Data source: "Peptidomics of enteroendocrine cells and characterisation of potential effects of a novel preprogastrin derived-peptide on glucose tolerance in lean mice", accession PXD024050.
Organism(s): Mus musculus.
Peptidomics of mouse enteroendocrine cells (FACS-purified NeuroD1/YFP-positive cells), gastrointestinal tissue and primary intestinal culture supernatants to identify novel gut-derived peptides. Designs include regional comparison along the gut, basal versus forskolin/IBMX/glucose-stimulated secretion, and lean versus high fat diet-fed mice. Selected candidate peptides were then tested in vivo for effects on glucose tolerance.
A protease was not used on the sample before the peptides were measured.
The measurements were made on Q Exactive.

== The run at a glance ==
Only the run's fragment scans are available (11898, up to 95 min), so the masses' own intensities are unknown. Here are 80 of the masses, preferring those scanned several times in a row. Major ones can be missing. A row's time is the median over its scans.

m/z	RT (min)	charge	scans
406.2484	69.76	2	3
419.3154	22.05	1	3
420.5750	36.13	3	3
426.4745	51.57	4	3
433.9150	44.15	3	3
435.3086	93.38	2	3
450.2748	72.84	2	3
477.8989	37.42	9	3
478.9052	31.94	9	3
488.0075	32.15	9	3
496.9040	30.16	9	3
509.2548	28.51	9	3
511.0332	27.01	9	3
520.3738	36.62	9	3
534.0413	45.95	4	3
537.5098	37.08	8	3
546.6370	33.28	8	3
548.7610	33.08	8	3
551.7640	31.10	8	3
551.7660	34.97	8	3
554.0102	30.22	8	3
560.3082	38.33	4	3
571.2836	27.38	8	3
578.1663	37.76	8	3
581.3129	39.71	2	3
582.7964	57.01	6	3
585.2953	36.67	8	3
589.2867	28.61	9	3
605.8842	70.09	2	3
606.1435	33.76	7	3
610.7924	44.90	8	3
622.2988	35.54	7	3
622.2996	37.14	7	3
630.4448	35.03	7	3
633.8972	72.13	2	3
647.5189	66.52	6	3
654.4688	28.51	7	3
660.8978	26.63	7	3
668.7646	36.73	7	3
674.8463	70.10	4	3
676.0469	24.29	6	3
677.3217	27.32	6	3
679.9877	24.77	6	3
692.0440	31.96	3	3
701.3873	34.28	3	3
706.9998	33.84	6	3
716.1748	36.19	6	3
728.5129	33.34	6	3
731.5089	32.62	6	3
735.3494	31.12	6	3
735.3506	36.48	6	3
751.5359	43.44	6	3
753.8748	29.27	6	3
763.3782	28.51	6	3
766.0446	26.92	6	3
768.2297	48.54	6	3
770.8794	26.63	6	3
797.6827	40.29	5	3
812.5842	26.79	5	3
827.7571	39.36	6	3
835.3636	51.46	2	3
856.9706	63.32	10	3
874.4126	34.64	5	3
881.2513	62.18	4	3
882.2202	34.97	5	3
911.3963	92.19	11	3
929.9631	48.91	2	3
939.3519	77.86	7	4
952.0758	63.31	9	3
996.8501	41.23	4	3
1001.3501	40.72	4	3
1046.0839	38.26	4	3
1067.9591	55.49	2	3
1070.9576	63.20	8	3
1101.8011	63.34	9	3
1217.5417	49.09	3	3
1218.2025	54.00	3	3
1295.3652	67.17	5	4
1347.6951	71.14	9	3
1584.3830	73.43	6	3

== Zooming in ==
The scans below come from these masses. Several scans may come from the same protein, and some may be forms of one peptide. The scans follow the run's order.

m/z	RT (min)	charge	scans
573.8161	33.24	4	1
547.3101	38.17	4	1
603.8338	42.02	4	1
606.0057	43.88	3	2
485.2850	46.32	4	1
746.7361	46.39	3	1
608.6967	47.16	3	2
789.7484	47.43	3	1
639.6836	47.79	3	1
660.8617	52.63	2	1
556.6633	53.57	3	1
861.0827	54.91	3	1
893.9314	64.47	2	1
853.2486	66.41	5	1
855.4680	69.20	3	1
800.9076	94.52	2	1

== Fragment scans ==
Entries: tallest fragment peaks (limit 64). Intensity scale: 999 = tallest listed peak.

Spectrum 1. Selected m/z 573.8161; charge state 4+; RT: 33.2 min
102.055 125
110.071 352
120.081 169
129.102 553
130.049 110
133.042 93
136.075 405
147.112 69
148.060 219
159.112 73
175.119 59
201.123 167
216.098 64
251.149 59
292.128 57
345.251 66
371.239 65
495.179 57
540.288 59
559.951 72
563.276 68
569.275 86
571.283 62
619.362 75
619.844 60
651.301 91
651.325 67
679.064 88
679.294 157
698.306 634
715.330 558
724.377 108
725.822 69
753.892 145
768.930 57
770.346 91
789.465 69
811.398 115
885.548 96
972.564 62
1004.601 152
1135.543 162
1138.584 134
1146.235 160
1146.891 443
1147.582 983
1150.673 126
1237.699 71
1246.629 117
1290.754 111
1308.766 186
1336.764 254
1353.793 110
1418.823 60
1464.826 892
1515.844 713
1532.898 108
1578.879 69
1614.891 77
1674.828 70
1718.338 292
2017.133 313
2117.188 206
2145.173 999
Assignment: SVRITLSKHQSVQLPREGQE
Posterior probability: 0.90
Next best: -
Protein: Polypyrimidine tract-binding protein 1 (Ptbp1, P17225)
Matched peaks:
102.055: imm. E
110.071: imm. H
130.049: y1-H2O
148.060: y1
159.112: a2
201.123: int. LS
216.098: int. QS
371.239: int. RIT
563.276: y10-NH3++
619.362: b11++
698.306: y6-NH3
715.330: y6
789.465: b14++
811.398: y7-NH3
885.548: b8
1004.601: b9-H2O
1150.673: b10
1237.699: b11
1308.766: a12
1336.764: b12
1464.826: b13
2017.133: b18
2117.188: a19
2145.173: b19

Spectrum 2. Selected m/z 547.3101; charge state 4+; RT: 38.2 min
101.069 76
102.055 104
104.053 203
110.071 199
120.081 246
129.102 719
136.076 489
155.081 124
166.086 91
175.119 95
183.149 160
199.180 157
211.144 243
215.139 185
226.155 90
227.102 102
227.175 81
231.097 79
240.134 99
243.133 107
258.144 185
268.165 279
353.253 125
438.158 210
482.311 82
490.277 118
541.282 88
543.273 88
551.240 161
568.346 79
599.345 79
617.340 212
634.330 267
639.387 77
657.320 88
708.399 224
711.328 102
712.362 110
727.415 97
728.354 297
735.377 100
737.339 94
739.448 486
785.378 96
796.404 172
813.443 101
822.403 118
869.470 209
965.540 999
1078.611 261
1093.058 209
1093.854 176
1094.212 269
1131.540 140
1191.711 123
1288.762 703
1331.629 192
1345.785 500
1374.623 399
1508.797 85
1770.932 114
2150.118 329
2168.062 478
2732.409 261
Assignment: LEKDNQLGPLLPEPKQKPAA
Posterior probability: 0.90
Next best: -
Protein: Proline-rich acidic protein 1 (Prap1, Q80XD8)
Matched peaks:
101.069: imm. Q
102.055: imm. E
215.139: a2
240.134: y3-H2O
243.133: b2
258.144: y3
268.165: int. LGP
482.311: int. PKQK
708.399: int. PEPKQK
711.328: b6-NH3
728.354: b6
739.448: y7
965.540: y9
1078.611: y10
1191.711: y11
1288.762: y12
1345.785: y13

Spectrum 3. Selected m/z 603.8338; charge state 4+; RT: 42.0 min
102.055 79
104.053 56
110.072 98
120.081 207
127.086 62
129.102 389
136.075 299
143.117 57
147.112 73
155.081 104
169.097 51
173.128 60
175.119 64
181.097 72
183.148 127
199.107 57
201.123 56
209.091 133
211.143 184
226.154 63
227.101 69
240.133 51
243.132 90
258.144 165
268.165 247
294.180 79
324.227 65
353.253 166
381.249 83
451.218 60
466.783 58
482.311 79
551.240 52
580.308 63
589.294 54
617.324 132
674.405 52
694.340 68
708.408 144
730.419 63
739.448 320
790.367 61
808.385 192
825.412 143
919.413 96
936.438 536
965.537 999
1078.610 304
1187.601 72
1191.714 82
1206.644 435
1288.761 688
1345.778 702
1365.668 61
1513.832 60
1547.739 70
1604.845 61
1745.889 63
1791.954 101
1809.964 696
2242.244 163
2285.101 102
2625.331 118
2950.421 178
Against scan 2, the neutral mass is about 226.09 Da heavier. Shared peaks include scan 2's y3, y7, y9, y10, y11, y12 and y13.
Assignment: EPLEKDNQLGPLLPEPKQKPAA
Posterior probability: 0.90
Next best: -
Protein: Proline-rich acidic protein 1 (Prap1, Q80XD8)
Matched peaks:
102.055: a1
127.086: int. GP-CO
155.081: int. GP
169.097: int. PA
183.148: int. PL-CO
199.107: a2
209.091: b2-H2O
211.143: int. PL
226.154: int. PK
227.101: b2
240.133: y3-H2O
243.132: int. LE
258.144: y3
268.165: int. LGP
324.227: int. PLL
381.249: int. LGPL
451.218: b4-H2O
580.308: int. PEPKQ
694.340: b6-H2O
739.448: y7
808.385: b7-H2O
936.438: b8-H2O
965.537: y9
1078.610: y10
1191.714: y11
1288.761: y12
1345.778: y13

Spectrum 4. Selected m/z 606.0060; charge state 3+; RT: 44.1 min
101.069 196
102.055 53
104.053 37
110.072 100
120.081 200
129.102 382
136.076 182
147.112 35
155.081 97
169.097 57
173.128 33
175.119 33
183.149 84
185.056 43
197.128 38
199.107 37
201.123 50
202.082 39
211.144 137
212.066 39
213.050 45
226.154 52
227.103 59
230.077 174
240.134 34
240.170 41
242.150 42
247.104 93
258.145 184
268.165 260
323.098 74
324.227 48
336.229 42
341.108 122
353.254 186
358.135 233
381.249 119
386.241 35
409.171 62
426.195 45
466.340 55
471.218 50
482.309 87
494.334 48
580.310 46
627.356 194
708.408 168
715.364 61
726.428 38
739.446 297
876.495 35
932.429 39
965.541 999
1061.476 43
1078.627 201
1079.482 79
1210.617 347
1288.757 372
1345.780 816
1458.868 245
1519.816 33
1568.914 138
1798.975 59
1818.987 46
Relative to scan 2, this peptide measures about 370.22 Da lighter. Shared peaks include that scan's y3, y7, y9, y10, y12 and y13. Shifted by that mass: scan 2's b6 to 358.135 (b3 here).
Assignment: DNQLGPLLPEPKQKPAA
Posterior probability: 0.99
Next best: -
Protein: Proline-rich acidic protein 1 (Prap1, Q80XD8)
Matched peaks:
102.055: imm. E
155.081: int. GP
169.097: int. PA
183.149: int. PL-CO
199.107: int. PE-CO
202.082: a2
211.144: int. PL
212.066: b2-H2O
213.050: b2-NH3
226.154: int. PK
227.103: int. PE
230.077: b2
240.134: y3-H2O
242.150: int. QL
258.145: y3
268.165: int. LGP
324.227: int. PLL
341.108: b3-NH3
358.135: b3
381.249: int. LGPL
386.241: y4
471.218: b4
482.309: int. PKQK
580.310: int. PEPKQ
708.408: int. PEPKQK
739.446: y7
965.541: y9
1078.627: y10
1288.757: y12
1345.780: y13
1458.868: y14
1568.914: y15-H2O

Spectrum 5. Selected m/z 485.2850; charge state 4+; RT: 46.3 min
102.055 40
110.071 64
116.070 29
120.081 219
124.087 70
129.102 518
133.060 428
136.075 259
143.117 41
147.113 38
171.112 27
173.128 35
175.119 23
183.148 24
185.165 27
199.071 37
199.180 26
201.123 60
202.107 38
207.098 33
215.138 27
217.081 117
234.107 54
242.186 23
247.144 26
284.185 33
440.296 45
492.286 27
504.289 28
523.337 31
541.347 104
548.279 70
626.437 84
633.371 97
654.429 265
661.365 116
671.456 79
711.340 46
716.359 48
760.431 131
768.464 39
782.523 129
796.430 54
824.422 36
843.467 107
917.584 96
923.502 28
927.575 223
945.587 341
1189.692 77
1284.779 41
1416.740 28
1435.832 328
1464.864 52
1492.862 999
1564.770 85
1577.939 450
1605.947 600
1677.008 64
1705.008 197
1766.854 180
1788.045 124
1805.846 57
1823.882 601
Assignment: RGILTLKYPIEHGIITN
Posterior probability: 0.99
Next best: -
Protein: Actin, alpha cardiac muscle 1 (Actc1, P68033) (or a close relative)
Matched peaks:
102.055: imm. E
110.071: imm. H
133.060: y1
136.075: imm. Y
217.081: y2-NH3
234.107: y2
440.296: b4
523.337: b5-H2O
541.347: b5
626.437: a6
654.429: b6
782.523: b7
927.575: b8-H2O
945.587: b8
1284.779: b11
1677.008: a15
1705.008: b15
1788.045: b16-H2O

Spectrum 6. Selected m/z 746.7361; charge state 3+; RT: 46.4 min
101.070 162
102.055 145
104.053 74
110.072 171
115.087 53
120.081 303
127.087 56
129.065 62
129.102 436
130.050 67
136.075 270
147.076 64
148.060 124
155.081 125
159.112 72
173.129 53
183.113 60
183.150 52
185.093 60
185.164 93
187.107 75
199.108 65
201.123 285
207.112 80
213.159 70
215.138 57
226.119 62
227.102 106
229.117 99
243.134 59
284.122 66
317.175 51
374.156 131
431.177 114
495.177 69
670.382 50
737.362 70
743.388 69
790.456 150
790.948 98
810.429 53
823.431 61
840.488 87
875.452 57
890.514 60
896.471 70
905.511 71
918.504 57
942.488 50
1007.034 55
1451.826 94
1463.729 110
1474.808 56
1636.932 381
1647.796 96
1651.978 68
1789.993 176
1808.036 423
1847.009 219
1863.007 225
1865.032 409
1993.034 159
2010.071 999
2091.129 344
Assignment: EVPQSRPILYRQVLQGPEE
Posterior probability: 0.90
Next best: -
Protein: Proline-rich acidic protein 1 (Prap1, Q80XD8)
Matched peaks:
101.070: imm. Q
102.055: a1
127.087: int. GP-CO
130.050: y1-H2O
136.075: imm. Y
148.060: y1
155.081: int. GP
185.164: int. VL-CO
199.108: int. PE-CO
201.123: a2
213.159: int. VL
226.119: int. PQ
227.102: int. PE
229.117: b2
284.122: int. GPE
374.156: y3
431.177: y4
670.382: b11++
840.488: b14++
1789.993: b15-H2O
1808.036: b15
1847.009: b16-H2O
1865.032: b16
1993.034: y17-NH3
2010.071: y17
2091.129: b18

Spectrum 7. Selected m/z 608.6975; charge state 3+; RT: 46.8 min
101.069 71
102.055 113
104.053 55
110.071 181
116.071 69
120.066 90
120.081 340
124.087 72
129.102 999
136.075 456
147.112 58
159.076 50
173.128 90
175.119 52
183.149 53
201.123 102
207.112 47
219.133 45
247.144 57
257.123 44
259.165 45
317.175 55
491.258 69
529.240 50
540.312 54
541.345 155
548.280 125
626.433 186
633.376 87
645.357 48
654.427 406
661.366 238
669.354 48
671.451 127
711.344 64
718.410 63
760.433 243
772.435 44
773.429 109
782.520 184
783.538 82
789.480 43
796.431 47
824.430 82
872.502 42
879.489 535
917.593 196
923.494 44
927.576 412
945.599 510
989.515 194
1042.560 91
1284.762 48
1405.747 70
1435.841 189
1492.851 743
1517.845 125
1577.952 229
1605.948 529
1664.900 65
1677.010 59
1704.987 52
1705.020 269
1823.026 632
Against scan 5, this peptide measures about 114.04 Da lighter. The peaks in common include that scan's b5, b6, b7, b8, b11 and b15. Moved by the same mass: scan 5's y2 to 120.066 (y1 here).
Assignment: RGILTLKYPIEHGIIT
Posterior probability: 0.90
Next best: -
Protein: Actin, alpha cardiac muscle 1 (Actc1, P68033) (or a close relative)
Matched peaks:
102.055: y1-H2O
110.071: imm. H
120.066: y1
136.075: imm. Y
540.312: y5
541.345: b5
626.433: a6
654.427: b6
669.354: y6
782.520: b7
879.489: y8
917.593: a8
927.576: b8-H2O
945.599: b8
1042.560: y9
1284.762: b11
1677.010: a15
1705.020: b15

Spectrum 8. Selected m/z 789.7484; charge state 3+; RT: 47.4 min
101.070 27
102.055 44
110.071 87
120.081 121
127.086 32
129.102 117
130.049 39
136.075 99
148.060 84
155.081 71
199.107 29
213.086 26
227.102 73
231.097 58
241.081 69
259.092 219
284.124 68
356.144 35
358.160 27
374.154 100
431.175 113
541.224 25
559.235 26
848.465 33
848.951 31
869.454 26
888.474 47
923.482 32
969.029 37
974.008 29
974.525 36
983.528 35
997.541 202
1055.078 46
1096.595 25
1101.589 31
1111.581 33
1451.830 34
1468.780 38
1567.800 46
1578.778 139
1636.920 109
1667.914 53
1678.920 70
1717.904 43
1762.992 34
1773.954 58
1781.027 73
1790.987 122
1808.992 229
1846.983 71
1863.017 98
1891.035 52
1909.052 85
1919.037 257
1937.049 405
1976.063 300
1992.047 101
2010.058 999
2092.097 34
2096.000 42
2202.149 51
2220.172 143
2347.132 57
Relative to scan 6, this peptide measures about 129.04 Da heavier. Shared peaks include that scan's y1, y3, y4 and y17. Moved by the same mass: scan 6's b2 to 358.160 (b3 here), b15 to 1937.049 (b16 here), b18 to 2220.172 (b19 here).
Assignment: EEVPQSRPILYRQVLQGPEE
Posterior probability: 0.90
Next best: -
Protein: Proline-rich acidic protein 1 (Prap1, Q80XD8)
Matched peaks:
101.070: imm. Q
102.055: a1
127.086: int. GP-CO
130.049: y1-H2O
136.075: imm. Y
148.060: y1
155.081: int. GP
199.107: int. PE-CO
227.102: int. PE
231.097: a2
241.081: b2-H2O
259.092: b2
284.124: int. GPE
356.144: y3-H2O
358.160: b3
374.154: y3
431.175: y4
541.224: y5-H2O
559.235: y5
848.465: b14++
969.029: b16++
997.541: b17++
1055.078: y18++
1101.589: b19-H2O++
1468.780: b12
1790.987: b15-H2O
1808.992: b15
1909.052: a16
1919.037: b16-H2O
1937.049: b16
1976.063: b17-H2O
1992.047: y17-H2O
2010.058: y17
2092.097: y18-NH3
2202.149: b19-H2O
2220.172: b19

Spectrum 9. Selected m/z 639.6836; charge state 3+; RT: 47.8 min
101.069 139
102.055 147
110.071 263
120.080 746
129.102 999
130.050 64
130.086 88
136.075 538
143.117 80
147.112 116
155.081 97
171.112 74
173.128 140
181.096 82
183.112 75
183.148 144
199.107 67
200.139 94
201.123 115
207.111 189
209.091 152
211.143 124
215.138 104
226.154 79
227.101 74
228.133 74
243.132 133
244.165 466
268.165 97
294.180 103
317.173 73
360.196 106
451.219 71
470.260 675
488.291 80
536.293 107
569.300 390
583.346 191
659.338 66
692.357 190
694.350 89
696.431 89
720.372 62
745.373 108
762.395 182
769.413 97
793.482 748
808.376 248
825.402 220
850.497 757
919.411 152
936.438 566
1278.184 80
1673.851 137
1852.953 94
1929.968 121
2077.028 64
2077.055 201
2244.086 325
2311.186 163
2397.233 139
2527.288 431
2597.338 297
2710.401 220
Against scan 3, the neutral mass is about 495.28 Da lighter. Recurring here: scan 3's b2. Shifted by that mass: scan 3's y7 to 244.165 (y2 here), y9 to 470.260 (y4 here), y10 to 583.346 (y5 here), y11 to 696.431 (y6 here), y12 to 793.482 (y7 here).
Assignment: EPLEKDNQLGPLLPEPK
Posterior probability: 0.99
Next best: -
Protein: Proline-rich acidic protein 1 (Prap1, Q80XD8)
Matched peaks:
102.055: a1
129.102: y1-H2O
130.086: y1-NH3
147.112: y1
199.107: a2
209.091: b2-H2O
226.154: y2-H2O
227.101: b2
244.165: y2
268.165: int. LGP
451.219: b4-H2O
470.260: y4
583.346: y5
659.338: b12-NH3++
694.350: b6-H2O
696.431: y6
793.482: y7
808.376: b7-H2O
850.497: y8
936.438: b8-H2O
1673.851: b15

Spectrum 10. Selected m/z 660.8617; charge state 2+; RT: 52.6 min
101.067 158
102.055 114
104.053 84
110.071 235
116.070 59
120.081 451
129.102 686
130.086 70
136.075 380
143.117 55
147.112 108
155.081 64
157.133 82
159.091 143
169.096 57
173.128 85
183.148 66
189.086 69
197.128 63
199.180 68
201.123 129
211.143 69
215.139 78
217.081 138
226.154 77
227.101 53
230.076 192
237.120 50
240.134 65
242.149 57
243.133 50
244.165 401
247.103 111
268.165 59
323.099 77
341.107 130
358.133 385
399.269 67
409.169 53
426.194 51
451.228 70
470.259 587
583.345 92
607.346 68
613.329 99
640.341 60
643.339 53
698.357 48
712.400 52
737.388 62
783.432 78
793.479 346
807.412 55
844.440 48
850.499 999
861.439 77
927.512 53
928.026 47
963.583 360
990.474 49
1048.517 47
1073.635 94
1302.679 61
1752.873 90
Compared with scan 4, the neutral mass is about 495.29 Da lighter. Recurring here: that scan's b2 and b3. Shifted by that mass: that scan's y7 to 244.165 (y2 here), y9 to 470.259 (y4 here), y10 to 583.345 (y5 here), y12 to 793.479 (y7 here), y13 to 850.499 (y8 here).
Assignment: DNQLGPLLPEPK
Posterior probability: 0.99
Next best: -
Protein: Proline-rich acidic protein 1 (Prap1, Q80XD8)
Matched peaks:
102.055: imm. E
129.102: y1-H2O
130.086: y1-NH3
147.112: y1
155.081: int. GP
183.148: int. PL-CO
211.143: int. PL
226.154: y2-H2O
227.101: int. PE
230.076: b2
242.149: int. QL
244.165: y2
268.165: int. LGP
341.107: b3-NH3
358.133: b3
470.259: y4
583.345: y5
793.479: y7
850.499: y8
963.583: y9
1073.635: y10-H2O

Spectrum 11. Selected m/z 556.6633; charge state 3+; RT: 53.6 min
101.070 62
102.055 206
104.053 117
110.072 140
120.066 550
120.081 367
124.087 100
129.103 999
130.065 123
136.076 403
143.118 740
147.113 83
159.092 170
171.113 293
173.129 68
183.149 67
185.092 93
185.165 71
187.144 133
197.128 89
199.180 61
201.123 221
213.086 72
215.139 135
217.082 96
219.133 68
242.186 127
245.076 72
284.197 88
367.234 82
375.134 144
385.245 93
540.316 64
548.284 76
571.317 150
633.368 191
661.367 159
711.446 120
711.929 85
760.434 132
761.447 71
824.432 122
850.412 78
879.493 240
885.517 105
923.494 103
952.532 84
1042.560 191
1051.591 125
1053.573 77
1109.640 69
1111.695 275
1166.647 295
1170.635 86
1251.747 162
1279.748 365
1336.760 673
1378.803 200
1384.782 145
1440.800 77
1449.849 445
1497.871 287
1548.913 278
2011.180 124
Relative to scan 7, the neutral mass is about 156.10 Da lighter. Recurring here: that scan's y1, y5, y8 and y9. Moved by the same mass: scan 7's b5 to 385.245 (b4 here), b15 to 1548.913 (b14 here).
Assignment: GILTLKYPIEHGIIT
Posterior probability: 0.99
Next best: -
Protein: Actin, alpha cardiac muscle 1 (Actc1, P68033) (or a close relative)
Matched peaks:
102.055: y1-H2O
110.072: imm. H
120.066: y1
136.076: imm. Y
143.118: a2
171.113: b2
215.139: y2-H2O
284.197: b3
367.234: b4-H2O
385.245: b4
540.316: y5
633.368: b11++
879.493: y8
1042.560: y9
1384.782: y12
1497.871: y13
1548.913: b14

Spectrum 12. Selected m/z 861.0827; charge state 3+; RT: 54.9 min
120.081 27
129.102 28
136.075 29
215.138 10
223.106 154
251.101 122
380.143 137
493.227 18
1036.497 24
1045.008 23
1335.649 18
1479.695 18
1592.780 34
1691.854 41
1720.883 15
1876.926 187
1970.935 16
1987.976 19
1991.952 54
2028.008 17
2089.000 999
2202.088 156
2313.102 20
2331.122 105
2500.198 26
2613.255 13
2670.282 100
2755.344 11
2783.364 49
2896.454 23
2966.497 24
Assignment: SYELPDGQVITIGNERFRC(+57.02)PET
Posterior probability: 0.90
Next best: -
Protein: Actin, alpha cardiac muscle 1 (Actc1, P68033) (or a close relative)
Matched peaks:
120.081: imm. F
136.075: imm. Y
215.138: int. IT
223.106: a2
251.101: b2
380.143: b3
493.227: b4
1036.497: y18-NH3++
1045.008: y18++
1479.695: y12
1592.780: y13
1691.854: y14
1876.926: y16
1991.952: y17
2089.000: y18
2202.088: y19
2313.102: y20-H2O
2331.122: y20

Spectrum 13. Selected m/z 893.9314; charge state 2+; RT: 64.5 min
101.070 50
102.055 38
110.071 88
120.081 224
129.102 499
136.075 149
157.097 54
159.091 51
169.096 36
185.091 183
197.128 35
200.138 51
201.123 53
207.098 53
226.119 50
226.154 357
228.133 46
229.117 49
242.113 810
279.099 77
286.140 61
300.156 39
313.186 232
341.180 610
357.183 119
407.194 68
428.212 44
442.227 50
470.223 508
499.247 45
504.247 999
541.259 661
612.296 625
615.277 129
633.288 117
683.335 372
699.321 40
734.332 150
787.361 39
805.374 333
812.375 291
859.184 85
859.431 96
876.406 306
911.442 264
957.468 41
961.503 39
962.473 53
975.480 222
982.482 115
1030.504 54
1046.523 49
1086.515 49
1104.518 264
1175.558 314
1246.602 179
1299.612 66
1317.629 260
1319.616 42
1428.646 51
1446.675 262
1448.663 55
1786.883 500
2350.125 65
Assignment: (+42.01)-AAGVEAAAEVAATEPKME
Posterior probability: 0.99
Next best: -
Protein: Heterogeneous nuclear ribonucleoprotein M (Hnrnpm, Q9D0E1)
Matched peaks:
102.055: imm. E
157.097: a2
185.091: b2
201.123: int. VE-CO
226.154: int. PK
228.133: int. AGV
229.117: int. VE
242.113: b3
279.099: y2
286.140: int. GVE
300.156: int. VEA
313.186: a4
341.180: b4
407.194: y3
442.227: a5
470.223: b5
504.247: y4
541.259: b6
612.296: b7
615.277: y5-H2O
633.288: y5
683.335: b8
734.332: y6
787.361: y7-H2O
805.374: y7
812.375: b9
876.406: y8
911.442: b10
957.468: y9-H2O
975.480: y9
982.482: b11
1086.515: y10-H2O
1104.518: y10
1175.558: y11
1246.602: y12
1299.612: y13-H2O
1317.629: y13
1446.675: y14

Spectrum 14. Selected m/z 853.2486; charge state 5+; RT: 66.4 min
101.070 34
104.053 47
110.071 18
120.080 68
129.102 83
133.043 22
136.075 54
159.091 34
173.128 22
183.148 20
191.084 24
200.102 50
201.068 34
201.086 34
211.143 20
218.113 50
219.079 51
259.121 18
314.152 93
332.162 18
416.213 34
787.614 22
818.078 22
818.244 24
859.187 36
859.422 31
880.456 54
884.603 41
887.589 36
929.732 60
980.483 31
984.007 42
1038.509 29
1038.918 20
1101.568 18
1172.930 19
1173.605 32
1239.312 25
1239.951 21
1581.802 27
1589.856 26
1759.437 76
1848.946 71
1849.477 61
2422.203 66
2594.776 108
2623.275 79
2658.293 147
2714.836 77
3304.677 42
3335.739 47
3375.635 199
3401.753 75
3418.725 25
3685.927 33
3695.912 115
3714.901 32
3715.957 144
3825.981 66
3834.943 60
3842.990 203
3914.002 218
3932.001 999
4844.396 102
Assignment: none found

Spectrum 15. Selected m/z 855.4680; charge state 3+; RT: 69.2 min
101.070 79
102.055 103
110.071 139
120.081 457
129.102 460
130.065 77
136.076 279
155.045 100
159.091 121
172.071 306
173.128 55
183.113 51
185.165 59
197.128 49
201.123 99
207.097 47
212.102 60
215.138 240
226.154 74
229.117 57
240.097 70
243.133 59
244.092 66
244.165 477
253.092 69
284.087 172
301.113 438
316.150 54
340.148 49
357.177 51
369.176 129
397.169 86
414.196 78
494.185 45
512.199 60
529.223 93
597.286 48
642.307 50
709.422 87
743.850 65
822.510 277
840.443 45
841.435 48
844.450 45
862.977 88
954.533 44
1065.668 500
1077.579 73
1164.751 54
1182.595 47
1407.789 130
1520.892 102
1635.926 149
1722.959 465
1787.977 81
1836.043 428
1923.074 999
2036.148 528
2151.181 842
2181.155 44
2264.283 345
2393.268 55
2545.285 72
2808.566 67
Assignment: GNELDLSLSDLNEVPVKELAALPK
Posterior probability: 0.99
Next best: -
Protein: Leucine-rich repeat-containing protein 59 (Lrrc59, Q922Q8)
Matched peaks:
102.055: imm. E
129.102: y1-H2O
155.045: b2-NH3
172.071: b2
173.128: int. LS-CO
183.113: int. LS-H2O
197.128: int. VP
201.123: int. LS
215.138: int. EL-CO
226.154: y2-H2O
229.117: int. LD
243.133: int. EL
244.092: int. NE
244.165: y2
284.087: b3-NH3
301.113: b3
316.150: int. DLS
357.177: int. NEL
397.169: b4-NH3
414.196: b4
512.199: b5-NH3
529.223: b5
642.307: b6
1065.668: y10
1520.892: y14
1635.926: y15
1722.959: y16
1836.043: y17
1923.074: y18
2036.148: y19
2151.181: y20
2264.283: y21

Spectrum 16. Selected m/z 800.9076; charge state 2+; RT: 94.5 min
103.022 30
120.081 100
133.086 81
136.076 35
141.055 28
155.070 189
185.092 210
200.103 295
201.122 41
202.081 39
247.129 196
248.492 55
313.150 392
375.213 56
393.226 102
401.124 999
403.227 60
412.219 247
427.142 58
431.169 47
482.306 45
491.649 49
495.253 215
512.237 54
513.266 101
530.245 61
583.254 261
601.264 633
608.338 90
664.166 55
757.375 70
Assignment: (+42.01)-AAQVTLEDALSNVDL
Posterior probability: 0.90
Next best: -
Protein: Cytoplasmic FMR1-interacting protein 1 (Cyfip1, Q7TMB8)
Matched peaks:
185.092: b2
247.129: y2
313.150: b3
412.219: b4
495.253: b5-H2O
513.266: b5
530.245: y5-NH3
608.338: b6-H2O

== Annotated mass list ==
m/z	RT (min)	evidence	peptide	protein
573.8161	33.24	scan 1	SVRITLSKHQSVQLPREGQE	Ptbp1
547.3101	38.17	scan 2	LEKDNQLGPLLPEPKQKPAA	Prap1
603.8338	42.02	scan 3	EPLEKDNQLGPLLPEPKQKPAA	Prap1
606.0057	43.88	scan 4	DNQLGPLLPEPKQKPAA	Prap1
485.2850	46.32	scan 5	RGILTLKYPIEHGIITN	Actc1 (or a close relative)
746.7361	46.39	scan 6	EVPQSRPILYRQVLQGPEE	Prap1
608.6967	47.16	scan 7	RGILTLKYPIEHGIIT	Actc1 (or a close relative)
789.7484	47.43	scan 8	EEVPQSRPILYRQVLQGPEE	Prap1
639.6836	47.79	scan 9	EPLEKDNQLGPLLPEPK	Prap1
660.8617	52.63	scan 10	DNQLGPLLPEPK	Prap1
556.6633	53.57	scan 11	GILTLKYPIEHGIIT	Actc1 (or a close relative)
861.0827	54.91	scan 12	SYELPDGQVITIGNERFRC(+57.02)PET	Actc1 (or a close relative)
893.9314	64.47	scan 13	(+42.01)-AAGVEAAAEVAATEPKME	Hnrnpm
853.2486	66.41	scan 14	unlabelled	-
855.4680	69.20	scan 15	GNELDLSLSDLNEVPVKELAALPK	Lrrc59
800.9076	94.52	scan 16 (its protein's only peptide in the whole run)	(+42.01)-AAQVTLEDALSNVDL	Cyfip1 (rests on one peptide)

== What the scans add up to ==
- Scans 2, 3, 4, 6, 8, 9 and 10: 7 peptides of Proline-rich acidic protein 1 (Prap1, Q80XD8). These scans cover residues 51-72 and 118-137 of its 149 residues.
- Scans 5, 7, 11 and 12: 4 peptides of Actin, alpha cardiac muscle 1 (Actc1, P68033). These scans cover residues 64-80 and 241-262 of its 377 residues. Each could also come from a close relative.